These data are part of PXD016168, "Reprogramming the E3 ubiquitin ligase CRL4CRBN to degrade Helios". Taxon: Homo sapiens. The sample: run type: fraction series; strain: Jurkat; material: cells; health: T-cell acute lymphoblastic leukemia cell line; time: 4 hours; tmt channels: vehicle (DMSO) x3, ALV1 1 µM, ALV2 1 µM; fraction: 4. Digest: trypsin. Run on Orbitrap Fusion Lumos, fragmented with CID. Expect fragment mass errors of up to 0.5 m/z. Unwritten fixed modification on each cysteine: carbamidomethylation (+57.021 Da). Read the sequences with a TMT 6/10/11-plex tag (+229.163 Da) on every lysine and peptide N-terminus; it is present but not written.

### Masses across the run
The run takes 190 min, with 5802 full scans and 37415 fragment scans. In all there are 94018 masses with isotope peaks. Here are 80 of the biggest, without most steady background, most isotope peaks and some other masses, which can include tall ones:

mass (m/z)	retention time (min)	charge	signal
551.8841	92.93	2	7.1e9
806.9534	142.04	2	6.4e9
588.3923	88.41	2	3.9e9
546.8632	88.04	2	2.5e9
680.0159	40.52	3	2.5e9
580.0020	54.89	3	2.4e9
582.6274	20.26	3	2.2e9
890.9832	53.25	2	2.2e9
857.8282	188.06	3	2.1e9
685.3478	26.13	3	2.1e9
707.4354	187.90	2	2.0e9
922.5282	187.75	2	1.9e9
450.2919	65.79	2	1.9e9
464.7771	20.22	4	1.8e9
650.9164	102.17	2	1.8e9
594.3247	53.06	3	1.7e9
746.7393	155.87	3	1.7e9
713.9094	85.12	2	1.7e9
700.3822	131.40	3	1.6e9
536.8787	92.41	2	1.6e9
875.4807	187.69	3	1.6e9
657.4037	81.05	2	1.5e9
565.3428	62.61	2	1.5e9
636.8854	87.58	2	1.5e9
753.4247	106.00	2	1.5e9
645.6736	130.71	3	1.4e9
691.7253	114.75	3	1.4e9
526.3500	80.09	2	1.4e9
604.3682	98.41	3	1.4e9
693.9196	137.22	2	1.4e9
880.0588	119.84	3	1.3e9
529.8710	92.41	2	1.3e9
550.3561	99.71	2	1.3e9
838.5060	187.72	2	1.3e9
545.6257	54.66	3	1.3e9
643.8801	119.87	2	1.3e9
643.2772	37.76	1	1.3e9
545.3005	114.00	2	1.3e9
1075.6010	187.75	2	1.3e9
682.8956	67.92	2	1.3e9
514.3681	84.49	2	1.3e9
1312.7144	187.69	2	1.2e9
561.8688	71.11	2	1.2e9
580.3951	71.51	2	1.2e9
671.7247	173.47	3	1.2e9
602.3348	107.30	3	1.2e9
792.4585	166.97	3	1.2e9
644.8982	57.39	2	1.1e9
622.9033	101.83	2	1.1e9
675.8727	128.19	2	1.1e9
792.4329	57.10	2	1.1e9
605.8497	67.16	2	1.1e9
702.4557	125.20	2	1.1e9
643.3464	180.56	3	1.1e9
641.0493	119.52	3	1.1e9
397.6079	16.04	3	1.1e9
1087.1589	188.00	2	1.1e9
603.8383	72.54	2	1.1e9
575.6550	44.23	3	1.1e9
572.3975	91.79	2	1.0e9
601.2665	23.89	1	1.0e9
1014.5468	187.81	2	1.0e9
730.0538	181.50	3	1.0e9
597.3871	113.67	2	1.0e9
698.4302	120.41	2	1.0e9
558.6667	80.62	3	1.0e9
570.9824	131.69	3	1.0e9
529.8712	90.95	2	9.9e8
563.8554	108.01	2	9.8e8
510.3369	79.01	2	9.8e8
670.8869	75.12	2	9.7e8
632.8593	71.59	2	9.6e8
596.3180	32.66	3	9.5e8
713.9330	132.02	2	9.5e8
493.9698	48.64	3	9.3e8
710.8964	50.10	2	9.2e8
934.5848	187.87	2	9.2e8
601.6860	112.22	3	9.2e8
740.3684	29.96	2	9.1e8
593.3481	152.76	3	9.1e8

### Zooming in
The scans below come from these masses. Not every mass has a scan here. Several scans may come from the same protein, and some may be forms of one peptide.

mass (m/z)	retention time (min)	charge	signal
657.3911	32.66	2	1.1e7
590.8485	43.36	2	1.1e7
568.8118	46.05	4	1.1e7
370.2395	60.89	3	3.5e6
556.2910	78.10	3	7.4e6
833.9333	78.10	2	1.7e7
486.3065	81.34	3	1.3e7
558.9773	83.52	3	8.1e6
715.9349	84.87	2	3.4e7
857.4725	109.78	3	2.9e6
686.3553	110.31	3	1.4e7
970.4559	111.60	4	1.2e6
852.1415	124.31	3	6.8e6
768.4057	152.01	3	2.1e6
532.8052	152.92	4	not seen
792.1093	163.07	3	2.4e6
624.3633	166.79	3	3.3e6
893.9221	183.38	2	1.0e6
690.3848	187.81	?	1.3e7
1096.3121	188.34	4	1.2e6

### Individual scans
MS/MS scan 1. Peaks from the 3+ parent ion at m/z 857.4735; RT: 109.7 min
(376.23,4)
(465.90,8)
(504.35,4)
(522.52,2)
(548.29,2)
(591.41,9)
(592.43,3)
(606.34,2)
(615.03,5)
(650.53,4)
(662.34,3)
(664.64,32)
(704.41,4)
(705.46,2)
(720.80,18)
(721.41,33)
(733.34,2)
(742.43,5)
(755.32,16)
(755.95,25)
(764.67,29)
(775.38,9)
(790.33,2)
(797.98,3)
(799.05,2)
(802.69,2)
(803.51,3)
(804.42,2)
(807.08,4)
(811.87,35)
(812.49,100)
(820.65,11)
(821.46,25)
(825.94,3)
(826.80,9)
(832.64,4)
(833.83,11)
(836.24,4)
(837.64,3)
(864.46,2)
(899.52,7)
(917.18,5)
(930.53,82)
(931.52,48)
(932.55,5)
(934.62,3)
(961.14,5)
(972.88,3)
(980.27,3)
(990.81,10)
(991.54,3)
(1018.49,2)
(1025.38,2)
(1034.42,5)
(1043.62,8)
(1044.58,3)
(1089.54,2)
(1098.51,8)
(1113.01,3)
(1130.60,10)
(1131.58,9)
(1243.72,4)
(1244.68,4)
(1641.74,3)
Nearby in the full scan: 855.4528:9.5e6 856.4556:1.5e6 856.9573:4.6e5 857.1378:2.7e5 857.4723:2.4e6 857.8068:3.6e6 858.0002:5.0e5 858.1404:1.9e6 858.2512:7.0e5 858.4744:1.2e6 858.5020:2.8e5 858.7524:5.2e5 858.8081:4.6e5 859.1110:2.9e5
Ranked matches:
  QM[Oxidation]HQINSSGVLSLPELSQK, firm
Fragment assignments: y(6) (930.53), y(6) isotope (931.52), b(13)-H2O^2+ (811.87), b(10)^2+ (664.64), b(12)^2+ (764.67), b(11)^2+ (720.80), b(12)-H2O^2+ (755.32), b(13)^2+ (820.65), b(16)^2+ (990.81), y(8) (1130.60), y(3) (591.41), y(6)^2+ (465.90), y(7) (1043.62), b(9)^2+ (615.03), a(4) (742.43), y(4) (704.41), y(9) (1243.72), y(1) (376.23), y(2) (504.35), y(9) isotope (1244.68), y(7) isotope (1044.58), y(3) isotope (592.43), y(7)^2+ (522.52), y(4) isotope (705.46)

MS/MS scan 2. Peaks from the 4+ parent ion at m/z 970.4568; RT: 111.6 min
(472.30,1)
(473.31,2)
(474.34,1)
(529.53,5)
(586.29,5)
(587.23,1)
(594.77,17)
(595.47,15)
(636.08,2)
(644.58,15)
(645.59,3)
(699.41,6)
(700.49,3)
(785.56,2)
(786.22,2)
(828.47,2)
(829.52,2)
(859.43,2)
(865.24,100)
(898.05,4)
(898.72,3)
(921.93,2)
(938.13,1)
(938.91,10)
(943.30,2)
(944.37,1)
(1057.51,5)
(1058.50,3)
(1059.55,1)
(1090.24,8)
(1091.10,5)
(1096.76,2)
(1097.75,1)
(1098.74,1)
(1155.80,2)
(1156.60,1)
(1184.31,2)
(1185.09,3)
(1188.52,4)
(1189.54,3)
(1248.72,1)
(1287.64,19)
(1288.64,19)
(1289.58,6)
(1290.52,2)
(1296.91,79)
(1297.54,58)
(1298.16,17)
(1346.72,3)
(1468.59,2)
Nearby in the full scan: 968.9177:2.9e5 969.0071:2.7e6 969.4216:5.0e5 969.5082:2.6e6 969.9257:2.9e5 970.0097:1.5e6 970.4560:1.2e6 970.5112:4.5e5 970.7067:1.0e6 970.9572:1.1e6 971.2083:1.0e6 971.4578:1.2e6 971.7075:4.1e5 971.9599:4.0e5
Ranked matches:
  EQVIEDNMVPQGMPEQETTVGAIQDHTESSVHN, good
Fragment assignments: y(24)^2+ (1296.91), b(9) (1287.64), b(9) isotope (1288.64), b(8)^2+ (594.77), b(22)-H2O^2+ (1298.16), b(9)^2+ (644.58), y(20)^2+ (1090.24), b(4) (699.41), b(3) (586.29), b(7) (1057.51), b(8) (1188.52), y(25)^3+ (898.05), b(7) isotope (1058.50), b(8) isotope (1189.54), b(4) isotope (700.49), b(5) (828.47), y(21)^2+ (1155.80), b(5) isotope (829.52), b(3) isotope (587.23)

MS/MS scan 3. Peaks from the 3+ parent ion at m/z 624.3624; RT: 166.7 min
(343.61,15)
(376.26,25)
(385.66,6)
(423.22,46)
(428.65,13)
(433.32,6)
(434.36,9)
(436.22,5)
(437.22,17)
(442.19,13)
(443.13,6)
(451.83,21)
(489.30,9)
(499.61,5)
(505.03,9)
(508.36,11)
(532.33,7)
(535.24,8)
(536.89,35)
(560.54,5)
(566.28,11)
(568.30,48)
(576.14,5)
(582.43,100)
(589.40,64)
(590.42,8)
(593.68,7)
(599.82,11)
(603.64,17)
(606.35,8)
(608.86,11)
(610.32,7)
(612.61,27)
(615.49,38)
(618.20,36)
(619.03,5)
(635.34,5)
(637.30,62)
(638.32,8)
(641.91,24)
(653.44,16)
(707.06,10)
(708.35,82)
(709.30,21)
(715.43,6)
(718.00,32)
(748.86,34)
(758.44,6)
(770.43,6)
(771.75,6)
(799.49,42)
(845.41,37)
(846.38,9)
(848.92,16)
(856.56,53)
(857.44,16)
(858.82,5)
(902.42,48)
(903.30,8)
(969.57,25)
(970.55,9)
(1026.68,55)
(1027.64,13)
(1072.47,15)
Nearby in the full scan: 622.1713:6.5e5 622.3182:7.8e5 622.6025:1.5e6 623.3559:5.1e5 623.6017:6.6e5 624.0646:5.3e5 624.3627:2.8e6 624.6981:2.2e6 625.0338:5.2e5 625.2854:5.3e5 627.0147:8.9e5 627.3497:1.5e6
Ranked matches: no confident match

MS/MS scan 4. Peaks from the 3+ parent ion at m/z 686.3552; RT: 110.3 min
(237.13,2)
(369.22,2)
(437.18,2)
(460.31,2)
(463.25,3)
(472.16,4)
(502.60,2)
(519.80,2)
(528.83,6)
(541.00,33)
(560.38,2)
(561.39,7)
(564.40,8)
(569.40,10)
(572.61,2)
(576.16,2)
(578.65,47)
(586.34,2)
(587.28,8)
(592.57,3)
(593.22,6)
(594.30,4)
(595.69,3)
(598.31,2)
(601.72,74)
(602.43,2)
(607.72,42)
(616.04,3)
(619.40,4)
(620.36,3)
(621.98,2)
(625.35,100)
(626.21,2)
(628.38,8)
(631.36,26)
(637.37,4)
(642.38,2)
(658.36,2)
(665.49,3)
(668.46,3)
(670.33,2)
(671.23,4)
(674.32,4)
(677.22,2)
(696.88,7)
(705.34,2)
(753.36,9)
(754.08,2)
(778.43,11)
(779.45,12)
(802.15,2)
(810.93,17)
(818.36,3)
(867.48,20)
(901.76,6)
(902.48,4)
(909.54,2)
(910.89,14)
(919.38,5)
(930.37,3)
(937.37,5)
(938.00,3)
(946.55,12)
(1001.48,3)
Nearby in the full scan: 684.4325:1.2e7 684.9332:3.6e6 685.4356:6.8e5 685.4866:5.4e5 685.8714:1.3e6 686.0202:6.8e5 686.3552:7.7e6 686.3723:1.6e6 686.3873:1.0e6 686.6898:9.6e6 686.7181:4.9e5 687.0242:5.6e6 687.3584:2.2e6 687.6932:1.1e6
Ranked matches:
  ETSSALTHAGAHLDLSAF, firm
Fragment assignments: b(15)^3+ (578.65), b(16)^3+ (607.72), b(14)^3+ (541.00), b(17)^3+ (631.36), b(15)^2+ (867.48), b(14)^2+ (810.93), b(16)^2+ (910.89), b(17)^2+ (946.55), b(13)^2+ (753.36), b(9)^2+ (564.40), b(11)^2+ (628.38), b(12)^2+ (696.88), b(7) (919.38), y(10) (1001.48), b(6) (818.36), y(6) (665.49), y(9) (930.37), b(5) (705.34), b(2) (460.31), y(2) (237.13)

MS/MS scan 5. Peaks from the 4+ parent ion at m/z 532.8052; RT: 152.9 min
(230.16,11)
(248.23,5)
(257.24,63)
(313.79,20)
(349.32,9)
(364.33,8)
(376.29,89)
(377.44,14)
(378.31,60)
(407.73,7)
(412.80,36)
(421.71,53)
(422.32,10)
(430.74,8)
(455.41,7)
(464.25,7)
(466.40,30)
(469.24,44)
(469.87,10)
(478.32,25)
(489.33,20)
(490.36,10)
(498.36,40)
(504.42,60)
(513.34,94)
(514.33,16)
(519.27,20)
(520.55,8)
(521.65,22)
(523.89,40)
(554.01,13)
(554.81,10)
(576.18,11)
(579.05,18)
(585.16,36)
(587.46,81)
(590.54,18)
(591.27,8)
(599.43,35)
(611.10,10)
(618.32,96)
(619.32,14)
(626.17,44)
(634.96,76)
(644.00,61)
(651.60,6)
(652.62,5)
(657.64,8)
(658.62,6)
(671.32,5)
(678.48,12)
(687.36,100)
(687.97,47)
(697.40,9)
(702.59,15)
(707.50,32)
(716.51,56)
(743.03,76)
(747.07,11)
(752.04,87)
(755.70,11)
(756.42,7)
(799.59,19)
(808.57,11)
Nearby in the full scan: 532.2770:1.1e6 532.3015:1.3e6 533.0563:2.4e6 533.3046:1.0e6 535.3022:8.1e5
Ranked matches:
  ASMVHSLIEAYALHK, firm
Fragment assignments: y(10)^2+ (687.36), b(4) (618.32), y(2) (513.34), y(1) (376.29), b(12)^2+ (752.04), y(8)^2+ (587.46), b(10)^2+ (634.96), y(9)^2+ (644.00), y(11)^3+ (504.42), b(5)^2+ (378.31), b(11)^2+ (716.51), b(6)^2+ (421.71), y(3) or b(10)-H2O^2+ (626.17), b(14)^3+ (585.16), b(9)^2+ (599.43), b(7)^2+ (478.32), b(3) (519.27), y(3)^2+ (313.79), b(13)-H2O^2+ (799.59), y(2) isotope (514.33), b(4) isotope (619.32), y(1) isotope (377.44), b(13)^2+ (808.57), y(4) (697.40), y(4)^2+ (349.32), y(5)^2+ (430.74), y(11)^2+ (756.42)

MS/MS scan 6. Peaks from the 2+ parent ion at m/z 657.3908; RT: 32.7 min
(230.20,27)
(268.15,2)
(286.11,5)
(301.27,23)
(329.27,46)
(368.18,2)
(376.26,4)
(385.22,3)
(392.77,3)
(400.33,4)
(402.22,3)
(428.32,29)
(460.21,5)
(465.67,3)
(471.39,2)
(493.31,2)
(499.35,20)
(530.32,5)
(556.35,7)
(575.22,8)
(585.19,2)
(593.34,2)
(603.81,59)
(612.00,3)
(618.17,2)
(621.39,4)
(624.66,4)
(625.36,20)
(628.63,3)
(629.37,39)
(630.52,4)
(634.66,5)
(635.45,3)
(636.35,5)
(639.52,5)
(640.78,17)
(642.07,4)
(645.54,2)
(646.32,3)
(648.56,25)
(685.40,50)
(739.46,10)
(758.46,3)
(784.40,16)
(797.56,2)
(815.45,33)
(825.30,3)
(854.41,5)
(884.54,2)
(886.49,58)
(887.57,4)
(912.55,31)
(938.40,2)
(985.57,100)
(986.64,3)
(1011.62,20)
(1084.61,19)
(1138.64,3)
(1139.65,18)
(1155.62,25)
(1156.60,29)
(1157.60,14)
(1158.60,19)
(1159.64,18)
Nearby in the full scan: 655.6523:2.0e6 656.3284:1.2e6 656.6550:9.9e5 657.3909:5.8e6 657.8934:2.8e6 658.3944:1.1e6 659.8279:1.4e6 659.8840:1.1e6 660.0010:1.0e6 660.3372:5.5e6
Ranked matches:
  VVAGEVQVQR, firm
Fragment assignments: y(9) (985.57), y(8) (886.49), b(5) (685.40), b(1) (329.27), y(5) (629.37), y(7) (815.45), b(7) (912.55), b(2) (428.32), precursor-H2O^2+ (648.56), a(1) (301.27), b(8) (1011.62), b(3) (499.35), b(9) (1139.65), b(6) (784.40), b(4) (556.35), y(4) (530.32), y(2)-NH3 (286.11), a(2) (400.33), y(8) isotope (887.57), y(5) isotope (630.52), y(9) isotope (986.64), y(3) (402.22), y(3)-NH3 (385.22), y(6) (758.46), y(9)^2+ (493.31), a(7) (884.54), a(3) (471.39)

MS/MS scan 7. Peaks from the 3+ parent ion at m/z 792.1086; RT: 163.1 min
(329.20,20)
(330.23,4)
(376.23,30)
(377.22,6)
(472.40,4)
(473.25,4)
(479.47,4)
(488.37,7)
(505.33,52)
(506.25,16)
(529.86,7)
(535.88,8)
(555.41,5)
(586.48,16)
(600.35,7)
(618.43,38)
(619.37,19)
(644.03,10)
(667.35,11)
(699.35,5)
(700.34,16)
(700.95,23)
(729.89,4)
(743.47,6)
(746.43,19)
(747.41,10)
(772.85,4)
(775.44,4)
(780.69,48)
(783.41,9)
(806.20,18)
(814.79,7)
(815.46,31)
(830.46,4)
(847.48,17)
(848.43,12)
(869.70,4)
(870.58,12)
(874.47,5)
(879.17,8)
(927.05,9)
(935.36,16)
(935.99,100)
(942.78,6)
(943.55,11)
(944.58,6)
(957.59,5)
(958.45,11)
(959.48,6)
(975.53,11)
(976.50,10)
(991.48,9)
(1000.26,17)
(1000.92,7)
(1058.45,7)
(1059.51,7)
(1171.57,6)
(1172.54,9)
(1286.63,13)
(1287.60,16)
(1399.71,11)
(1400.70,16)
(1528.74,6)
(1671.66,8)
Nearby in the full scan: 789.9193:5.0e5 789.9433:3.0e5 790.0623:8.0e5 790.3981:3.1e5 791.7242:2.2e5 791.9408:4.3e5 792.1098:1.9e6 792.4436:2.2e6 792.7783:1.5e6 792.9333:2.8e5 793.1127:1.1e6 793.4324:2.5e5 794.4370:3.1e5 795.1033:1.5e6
Ranked matches:
  VPETSSLDLDIQTQLEK, firm
Fragment assignments: b(15)^2+ (935.99), y(2) (505.33), y(3) (618.43), y(1) (376.23), b(1) (329.20), y(4) (746.43), y(3) isotope (619.37), b(16)^2+ (1000.26), y(5) (847.48), b(9)^2+ (586.48), y(2) isotope (506.25), b(11)^2+ (700.34), b(10) (1286.63), y(5) isotope (848.43), b(7) (943.55), b(11) (1399.71), y(6) (975.53), y(6)-NH3 (958.45), y(4) isotope (747.41), b(10)^2+ (644.03), b(16)-H2O^2+ or b(16)-NH3^2+ (991.48), b(14)^2+ (879.17), b(13)^2+ (814.79), y(3)-H2O (600.35), b(8) (1058.45), b(8)^2+ (529.86), b(5) (743.47), y(1) isotope (377.22), y(6)-NH3 isotope (959.48), b(9) (1171.57), b(7) isotope (944.58), y(6)-H2O (957.59), b(3) (555.41), y(11)^2+ (772.85)

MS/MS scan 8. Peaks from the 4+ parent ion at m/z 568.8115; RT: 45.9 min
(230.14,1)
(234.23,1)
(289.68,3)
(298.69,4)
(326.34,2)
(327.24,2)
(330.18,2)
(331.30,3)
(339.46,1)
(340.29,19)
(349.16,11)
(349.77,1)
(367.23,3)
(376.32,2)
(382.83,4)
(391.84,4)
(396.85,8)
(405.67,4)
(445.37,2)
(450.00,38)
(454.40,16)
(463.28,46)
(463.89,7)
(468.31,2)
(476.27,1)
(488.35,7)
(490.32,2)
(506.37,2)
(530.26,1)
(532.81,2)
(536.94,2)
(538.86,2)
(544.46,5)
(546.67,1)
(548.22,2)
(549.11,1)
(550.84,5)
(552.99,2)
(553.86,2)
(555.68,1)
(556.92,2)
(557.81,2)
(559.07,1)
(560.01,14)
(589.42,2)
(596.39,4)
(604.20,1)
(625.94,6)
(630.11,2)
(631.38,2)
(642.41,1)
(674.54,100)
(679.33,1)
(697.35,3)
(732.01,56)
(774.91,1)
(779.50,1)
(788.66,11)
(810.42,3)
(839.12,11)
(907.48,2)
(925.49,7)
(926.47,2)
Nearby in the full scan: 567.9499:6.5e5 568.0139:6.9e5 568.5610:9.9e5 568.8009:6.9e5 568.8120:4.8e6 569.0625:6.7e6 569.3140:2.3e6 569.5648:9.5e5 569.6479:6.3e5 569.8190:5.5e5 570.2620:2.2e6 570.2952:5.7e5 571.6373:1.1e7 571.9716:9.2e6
Ranked matches:
  HTQTLDPYNRPWASK, firm
Fragment assignments: y(9)^2+ (674.54), y(10)^2+ (732.01), y(2) (463.28), y(9)^3+ (450.00), b(4)-H2O^2+ (340.29), b(6)-H2O^2+ (454.40), y(12)^3+ (560.01), y(11)^2+ (788.66), b(4)^2+ (349.16), y(12)^2+ (839.12), b(6) (925.49), y(8)^2+ (625.94), y(7)^2+ (544.46), b(3) (596.39), b(3)^2+ (298.69), b(4) (697.35), b(1) (367.23), b(5) (810.42), b(2) (468.31), y(1) (376.32), b(6) isotope (926.47)

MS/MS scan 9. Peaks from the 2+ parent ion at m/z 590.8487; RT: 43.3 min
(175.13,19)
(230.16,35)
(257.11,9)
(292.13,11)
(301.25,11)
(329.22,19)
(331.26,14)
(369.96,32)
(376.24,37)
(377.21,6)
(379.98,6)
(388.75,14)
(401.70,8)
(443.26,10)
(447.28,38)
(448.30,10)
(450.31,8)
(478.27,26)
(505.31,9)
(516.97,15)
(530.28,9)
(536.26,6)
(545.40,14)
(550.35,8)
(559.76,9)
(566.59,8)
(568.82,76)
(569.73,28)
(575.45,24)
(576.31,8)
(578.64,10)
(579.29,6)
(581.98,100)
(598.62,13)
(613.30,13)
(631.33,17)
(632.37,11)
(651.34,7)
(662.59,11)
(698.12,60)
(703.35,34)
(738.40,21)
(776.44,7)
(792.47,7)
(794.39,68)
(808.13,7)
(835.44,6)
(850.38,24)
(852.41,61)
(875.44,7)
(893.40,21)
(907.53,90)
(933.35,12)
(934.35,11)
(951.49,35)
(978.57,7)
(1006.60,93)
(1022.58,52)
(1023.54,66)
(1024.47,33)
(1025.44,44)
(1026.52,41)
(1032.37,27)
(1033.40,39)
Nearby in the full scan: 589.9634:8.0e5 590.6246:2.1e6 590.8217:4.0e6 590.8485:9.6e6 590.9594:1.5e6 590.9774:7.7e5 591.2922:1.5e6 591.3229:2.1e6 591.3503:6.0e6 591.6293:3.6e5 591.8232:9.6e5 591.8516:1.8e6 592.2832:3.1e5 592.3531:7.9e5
Ranked matches:
  VNSTYLVR, firm
Fragment assignments: precursor-H2O^2+ (581.98), b(7) (1006.60), b(6) (907.53), b(5) (794.39), y(7) (852.41), y(6)^2+ (369.96), y(6) (738.40), b(1) (329.22), y(1) (175.13), b(4) (631.33), b(4)-H2O (613.30), a(1) (301.25), b(2) (443.26), y(2)-NH3 (257.11), b(3) (530.28), y(4) (550.35), a(7) (978.57), b(5)-H2O (776.44), y(5) (651.34), y(7)-NH3 (835.44)

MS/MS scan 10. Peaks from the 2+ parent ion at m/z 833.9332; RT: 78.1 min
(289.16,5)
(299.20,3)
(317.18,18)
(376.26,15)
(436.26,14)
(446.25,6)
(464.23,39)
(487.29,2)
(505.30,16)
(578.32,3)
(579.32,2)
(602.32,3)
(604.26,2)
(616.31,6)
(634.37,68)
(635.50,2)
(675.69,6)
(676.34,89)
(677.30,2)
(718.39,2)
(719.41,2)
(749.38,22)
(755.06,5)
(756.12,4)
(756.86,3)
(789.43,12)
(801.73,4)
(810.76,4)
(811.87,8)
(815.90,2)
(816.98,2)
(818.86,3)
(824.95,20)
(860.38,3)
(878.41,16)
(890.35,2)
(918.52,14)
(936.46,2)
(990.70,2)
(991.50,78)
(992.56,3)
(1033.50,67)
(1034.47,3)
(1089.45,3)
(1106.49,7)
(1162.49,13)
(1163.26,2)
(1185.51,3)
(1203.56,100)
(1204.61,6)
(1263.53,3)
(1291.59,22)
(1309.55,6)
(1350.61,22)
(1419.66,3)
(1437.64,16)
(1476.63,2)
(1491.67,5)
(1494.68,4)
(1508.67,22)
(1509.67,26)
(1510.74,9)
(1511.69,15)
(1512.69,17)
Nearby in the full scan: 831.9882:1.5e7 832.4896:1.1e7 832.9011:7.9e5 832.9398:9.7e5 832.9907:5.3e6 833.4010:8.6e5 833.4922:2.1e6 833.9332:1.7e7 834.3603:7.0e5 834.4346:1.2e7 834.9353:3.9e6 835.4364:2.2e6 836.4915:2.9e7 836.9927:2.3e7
Ranked matches:
  SFPDIEDEEK, firm
Fragment assignments: y(8) (1203.56), b(4) (676.34), y(6) (991.50), y(3) (634.37), b(7) (1033.50), b(2) (464.23), y(4) (749.38), y(9) (1350.61), b(9) (1291.59), precursor-H2O^2+ (824.95), b(1) (317.18), y(5) (878.41), y(2) (505.30), y(1) (376.26), b(6) (918.52), a(2) (436.26), b(8) (1162.49), b(5) (789.43), y(7) (1106.49), b(2)-H2O (446.25), y(3)-H2O (616.31), y(8) isotope (1204.61), a(1) (289.16), y(8)^2+ (602.32), y(7)-NH3 (1089.45), y(5)-H2O (860.38), y(6) isotope (992.56), y(8)-H2O (1185.51), b(7) isotope (1034.47), a(9) (1263.53), y(3) isotope (635.50), y(2)-H2O (487.29), b(4) isotope (677.30)

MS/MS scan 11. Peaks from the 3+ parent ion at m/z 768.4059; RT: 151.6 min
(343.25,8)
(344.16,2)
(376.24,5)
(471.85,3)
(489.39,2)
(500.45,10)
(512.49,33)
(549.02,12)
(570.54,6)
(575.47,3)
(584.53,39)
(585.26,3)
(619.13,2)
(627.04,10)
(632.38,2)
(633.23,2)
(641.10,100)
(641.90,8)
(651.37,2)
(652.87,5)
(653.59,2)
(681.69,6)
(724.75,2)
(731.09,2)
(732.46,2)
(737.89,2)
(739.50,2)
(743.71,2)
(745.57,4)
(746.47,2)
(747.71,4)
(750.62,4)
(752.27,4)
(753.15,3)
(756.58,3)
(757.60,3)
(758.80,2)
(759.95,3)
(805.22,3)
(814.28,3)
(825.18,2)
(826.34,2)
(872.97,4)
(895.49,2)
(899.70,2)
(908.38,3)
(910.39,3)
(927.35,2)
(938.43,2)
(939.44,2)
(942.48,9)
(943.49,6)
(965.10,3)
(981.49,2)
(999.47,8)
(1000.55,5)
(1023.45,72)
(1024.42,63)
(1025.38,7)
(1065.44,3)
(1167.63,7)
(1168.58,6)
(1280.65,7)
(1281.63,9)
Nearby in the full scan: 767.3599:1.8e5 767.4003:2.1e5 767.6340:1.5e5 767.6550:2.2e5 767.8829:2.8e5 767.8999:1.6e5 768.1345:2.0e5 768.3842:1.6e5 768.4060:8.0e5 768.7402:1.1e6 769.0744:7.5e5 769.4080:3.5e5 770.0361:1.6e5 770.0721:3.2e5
Ranked matches:
  IPPNYQGPAIPPASFDAYR, good
Fragment assignments: b(10)^2+ (641.10), y(9) (1023.45), b(9)^2+ (584.53), y(9)^2+ (512.49), b(8)^2+ (549.02), b(7)^2+ (500.45), b(6) (942.48), b(1) (343.25), b(7) (999.47), b(9) (1167.63), b(10) (1280.65), b(9) isotope (1168.58), b(6) isotope (943.49), y(12)^2+ (652.87), b(7) isotope (1000.55), y(14)^2+ (745.57), y(8)-H2O (908.38), b(12)^2+ (737.89), b(4) (651.37)

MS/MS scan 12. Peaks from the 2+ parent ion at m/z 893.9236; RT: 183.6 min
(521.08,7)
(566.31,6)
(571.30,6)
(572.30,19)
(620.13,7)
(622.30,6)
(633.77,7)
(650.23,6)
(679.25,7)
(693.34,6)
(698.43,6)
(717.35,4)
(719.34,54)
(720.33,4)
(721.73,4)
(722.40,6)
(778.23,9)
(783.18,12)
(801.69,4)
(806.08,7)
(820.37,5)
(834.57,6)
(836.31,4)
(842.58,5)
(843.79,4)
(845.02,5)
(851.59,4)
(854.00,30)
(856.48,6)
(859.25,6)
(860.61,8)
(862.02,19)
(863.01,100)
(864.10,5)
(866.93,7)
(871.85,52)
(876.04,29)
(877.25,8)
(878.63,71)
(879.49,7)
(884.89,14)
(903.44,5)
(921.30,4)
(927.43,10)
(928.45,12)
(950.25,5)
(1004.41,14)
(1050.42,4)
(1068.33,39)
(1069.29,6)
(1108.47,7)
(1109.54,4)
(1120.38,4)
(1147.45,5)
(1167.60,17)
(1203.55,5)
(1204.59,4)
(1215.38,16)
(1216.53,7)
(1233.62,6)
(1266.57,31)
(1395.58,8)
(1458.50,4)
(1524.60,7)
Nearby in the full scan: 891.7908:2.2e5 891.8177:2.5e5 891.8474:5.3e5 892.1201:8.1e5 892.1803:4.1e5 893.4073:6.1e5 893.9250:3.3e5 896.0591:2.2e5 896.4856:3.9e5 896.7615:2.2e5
Ranked matches:
  VGWFPSTYVEEDE, firm
Fragment assignments: b(4) (719.34), y(9) (1068.33), b(9) (1266.57), b(3) (572.30), b(8) (1167.60), y(10) (1215.38), b(7) (1004.41), precursor-H2O^2+ (884.89), y(6) (783.18), b(10) (1395.58), y(4) (521.08), b(11) (1524.60), y(5) (620.13), y(10) isotope (1216.53), y(9) isotope (1069.29), b(6) (903.44), b(4) isotope (720.33), y(9)-H2O (1050.42), y(12) (1458.50)

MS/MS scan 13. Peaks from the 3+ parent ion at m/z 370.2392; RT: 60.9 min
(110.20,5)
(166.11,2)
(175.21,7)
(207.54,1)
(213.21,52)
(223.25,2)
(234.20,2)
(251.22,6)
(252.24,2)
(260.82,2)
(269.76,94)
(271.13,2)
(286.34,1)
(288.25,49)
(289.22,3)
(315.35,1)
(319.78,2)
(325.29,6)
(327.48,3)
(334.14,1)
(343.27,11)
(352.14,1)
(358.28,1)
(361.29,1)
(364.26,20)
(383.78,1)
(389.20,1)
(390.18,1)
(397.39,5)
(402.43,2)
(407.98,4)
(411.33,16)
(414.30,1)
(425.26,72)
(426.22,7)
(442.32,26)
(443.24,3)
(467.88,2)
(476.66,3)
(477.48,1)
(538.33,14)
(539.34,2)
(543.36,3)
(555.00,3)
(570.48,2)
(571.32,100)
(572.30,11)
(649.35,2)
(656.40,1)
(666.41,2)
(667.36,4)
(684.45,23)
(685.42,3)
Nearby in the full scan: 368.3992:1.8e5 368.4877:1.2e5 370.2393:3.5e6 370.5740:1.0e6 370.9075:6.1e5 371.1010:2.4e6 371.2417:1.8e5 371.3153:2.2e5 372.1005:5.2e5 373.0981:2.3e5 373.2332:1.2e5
Ranked matches:
  LVEIHLR, firm
Fragment assignments: b(3) (571.32), y(4)^2+ (269.76), y(3) (425.26), y(3)^2+ (213.21), y(2) (288.25), b(2) (442.32), b(4) (684.45), precursor-H2O^3+ (364.26), b(5)^2+ (411.33), y(4) (538.33), b(3) isotope (572.30), b(1) (343.27), y(3) isotope (426.22), y(1) (175.21), y(5)-H2O^2+ (325.29), imm H (110.20), y(5) (667.36), b(4) isotope (685.42), b(2) isotope (443.24), a(3) (543.36), b(4)-H2O (666.41), b(6)^2+ (467.88), y(2)-NH3 (271.13), y(4) isotope (539.34)

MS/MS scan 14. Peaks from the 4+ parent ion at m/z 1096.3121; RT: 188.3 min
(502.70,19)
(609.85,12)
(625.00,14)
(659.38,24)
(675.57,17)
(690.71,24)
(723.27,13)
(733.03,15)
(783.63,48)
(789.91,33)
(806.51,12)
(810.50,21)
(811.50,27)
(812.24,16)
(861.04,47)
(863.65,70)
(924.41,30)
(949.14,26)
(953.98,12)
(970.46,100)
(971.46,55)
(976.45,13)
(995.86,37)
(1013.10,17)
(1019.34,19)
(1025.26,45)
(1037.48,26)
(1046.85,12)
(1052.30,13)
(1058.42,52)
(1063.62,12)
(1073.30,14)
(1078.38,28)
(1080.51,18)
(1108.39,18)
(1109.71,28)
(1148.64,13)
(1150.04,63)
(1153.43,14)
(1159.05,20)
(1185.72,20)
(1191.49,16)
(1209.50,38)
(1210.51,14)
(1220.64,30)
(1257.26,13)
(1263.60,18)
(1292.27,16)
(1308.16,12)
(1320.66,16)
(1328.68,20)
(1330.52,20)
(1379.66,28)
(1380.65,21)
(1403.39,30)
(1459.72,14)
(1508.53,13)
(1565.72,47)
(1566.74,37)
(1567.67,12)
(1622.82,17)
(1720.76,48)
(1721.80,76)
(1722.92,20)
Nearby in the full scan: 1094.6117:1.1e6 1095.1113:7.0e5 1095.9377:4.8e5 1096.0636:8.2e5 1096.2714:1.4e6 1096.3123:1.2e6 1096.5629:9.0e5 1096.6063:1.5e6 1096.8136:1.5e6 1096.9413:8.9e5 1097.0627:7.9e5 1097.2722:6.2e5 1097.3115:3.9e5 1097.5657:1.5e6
Ranked matches:
  AALPSHVVTMLDNFPTNLHPMSQLSAAVTALNSESNFAR selected as M+1, good
  AALPSHVVTMLDNFPTN[Deamidated]LHPMSQLSAAVTALNSESNFAR, speculative
Fragment assignments (top candidate): b(14)^2+ (863.65), b(28)^3+ (1058.42), b(27)^3+ (1025.26), y(11) (1209.50), b(13)^2+ (789.91), y(23)-H2O^2+ or b(33)^3+ (1220.64), y(8) (924.41), y(13) (1379.66), y(9) (1037.48), b(24)^3+ (949.14), y(13) isotope (1380.65), y(7) (810.50), b(36)^3+ (1330.52), y(25)^2+ (1328.68), b(8)^2+ (502.70), b(34)^3+ (1263.60), y(10) (1108.39), b(11)^2+ (675.57), y(11)-H2O or b(32)^3+ (1191.49), b(12)^2+ (733.03), y(27)^2+ (1459.72), y(11) isotope (1210.51), b(31)^3+ (1153.43), y(6) (723.27), b(6) (806.51)

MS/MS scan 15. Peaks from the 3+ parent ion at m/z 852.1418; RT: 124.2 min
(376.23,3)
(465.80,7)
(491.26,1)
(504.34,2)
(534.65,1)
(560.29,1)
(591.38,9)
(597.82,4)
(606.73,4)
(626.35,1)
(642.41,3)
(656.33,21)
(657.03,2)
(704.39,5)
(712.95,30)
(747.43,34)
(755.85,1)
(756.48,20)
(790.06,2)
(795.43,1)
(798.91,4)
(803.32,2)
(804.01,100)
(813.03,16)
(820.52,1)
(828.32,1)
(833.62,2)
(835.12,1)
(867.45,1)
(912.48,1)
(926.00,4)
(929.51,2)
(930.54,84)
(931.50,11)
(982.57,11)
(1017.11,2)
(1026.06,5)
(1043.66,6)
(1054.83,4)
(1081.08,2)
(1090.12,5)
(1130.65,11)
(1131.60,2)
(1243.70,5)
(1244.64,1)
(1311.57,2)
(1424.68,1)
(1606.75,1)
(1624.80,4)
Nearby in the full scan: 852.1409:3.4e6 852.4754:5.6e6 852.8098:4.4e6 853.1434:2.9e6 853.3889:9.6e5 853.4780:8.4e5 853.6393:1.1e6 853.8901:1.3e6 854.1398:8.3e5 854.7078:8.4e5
Against scan 1, the neutral mass is about 16.00 Da lighter. Recurring here: that scan's y(2), y(3), y(4), y(6), y(6)^2+, y(7), y(8) and y(9). Shifted by that mass, divided by the ion's charge: that scan's b(9)^2+ to 606.73, b(10)^2+ to 656.33, b(11)^2+ to 712.95, b(12)^2+ to 756.48, b(13)^2+ to 813.03.
Ranked matches:
  QMHQINSSGVLSLPELSQK, firm
Fragment assignments: b(13)-H2O^2+ (804.01), y(6) (930.54), b(12)-H2O^2+ (747.43), b(11)^2+ (712.95), b(10)^2+ (656.33), b(12)^2+ (756.48), b(13)^2+ (813.03), y(8) (1130.65), b(16)^2+ (982.57), y(6) isotope (931.50), y(3) (591.38), y(6)^2+ (465.80), y(7) (1043.66), y(4) (704.39), y(9) (1243.70), b(17)^2+ (1026.06), b(9)^2+ (606.73), b(13) (1624.80), b(9)-H2O^2+ (597.82), b(15)^2+ (926.00), y(1) (376.23), y(2) (504.34), y(8) isotope (1131.60), b(18)-H2O^2+ (1081.08), b(17)-H2O^2+ (1017.11), b(10) (1311.57), b(3) (626.35), y(9) isotope (1244.64), b(5) (867.45), b(11) (1424.68)

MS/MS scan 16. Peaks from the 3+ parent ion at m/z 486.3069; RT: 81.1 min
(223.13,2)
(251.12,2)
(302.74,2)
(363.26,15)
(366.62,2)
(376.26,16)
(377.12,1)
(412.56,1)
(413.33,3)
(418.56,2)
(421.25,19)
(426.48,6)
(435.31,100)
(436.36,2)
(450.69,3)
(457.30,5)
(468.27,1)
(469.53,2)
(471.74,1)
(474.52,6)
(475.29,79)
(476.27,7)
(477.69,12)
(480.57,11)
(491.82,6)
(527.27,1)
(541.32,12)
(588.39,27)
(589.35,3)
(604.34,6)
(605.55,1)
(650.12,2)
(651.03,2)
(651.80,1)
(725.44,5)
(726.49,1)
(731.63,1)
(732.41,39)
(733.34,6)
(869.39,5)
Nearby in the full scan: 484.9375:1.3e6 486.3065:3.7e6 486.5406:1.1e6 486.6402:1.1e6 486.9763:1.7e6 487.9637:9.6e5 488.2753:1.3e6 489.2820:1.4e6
Ranked matches:
  NLFQHIVK, firm
Fragment assignments: b(5)^2+ (435.31), y(2) (475.29), b(4) (732.41), y(3) (588.39), y(1) (376.26), y(4)^2+ (363.26), b(7)^2+ (541.32), precursor-H2O^3+ (480.57), y(2) isotope (476.27), b(3) (604.34), b(4) isotope (733.34), b(5) (869.39), y(4) (725.44), y(3) isotope (589.35), y(1) isotope (377.12), y(4) isotope (726.49)

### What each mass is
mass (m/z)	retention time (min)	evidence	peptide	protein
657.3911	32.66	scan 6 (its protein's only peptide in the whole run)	VVAGEVQVQR	IGSF8 (rests on one peptide)
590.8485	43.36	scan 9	VNSTYLVR	VAV3
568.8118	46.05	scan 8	HTQTLDPYNRPWASK	ZNF318
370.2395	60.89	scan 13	LVEIHLR	ZNF318
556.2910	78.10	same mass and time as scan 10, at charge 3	SFPDIEDEEK	ZNF318
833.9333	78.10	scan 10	SFPDIEDEEK	ZNF318
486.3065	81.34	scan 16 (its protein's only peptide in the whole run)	NLFQHIVK	HSF2 (rests on one peptide)
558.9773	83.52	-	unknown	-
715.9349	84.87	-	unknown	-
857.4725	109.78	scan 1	QM[Oxidation]HQINSSGVLSLPELSQK	CENPQ
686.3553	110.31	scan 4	ETSSALTHAGAHLDLSAF	SF3A3
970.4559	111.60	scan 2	EQVIEDNMVPQGMPEQETTVGAIQDHTESSVHN	ZNF318
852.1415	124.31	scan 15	QMHQINSSGVLSLPELSQK	CENPQ
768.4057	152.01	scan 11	IPPNYQGPAIPPASFDAYR	ZNF318
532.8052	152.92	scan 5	ASMVHSLIEAYALHK	HDAC8
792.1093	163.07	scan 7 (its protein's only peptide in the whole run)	VPETSSLDLDIQTQLEK	PEX5L (rests on one peptide)
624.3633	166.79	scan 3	unknown	-
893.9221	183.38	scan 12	VGWFPSTYVEEDE	VAV3
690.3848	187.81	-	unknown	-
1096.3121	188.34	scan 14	AALPSHVVTMLDNFPTNLHPMSQLSAAVTALNSESNFAR selected as M+1	CS

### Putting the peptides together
- Scans 2, 8, 10, 11 and 13: 5 peptides of Zinc finger protein 318 (ZNF318, Q5VUA4). These scans cover residues 527-536, 774-792, 1090-1104, 1746-1752 and 2247-2279 of its 2279 residues.
- Scans 9 and 12: 2 peptides of Guanine nucleotide exchange factor VAV3 (VAV3, Q9UKW4). These scans cover residues 690-697 and 835-847 of its 847 residues.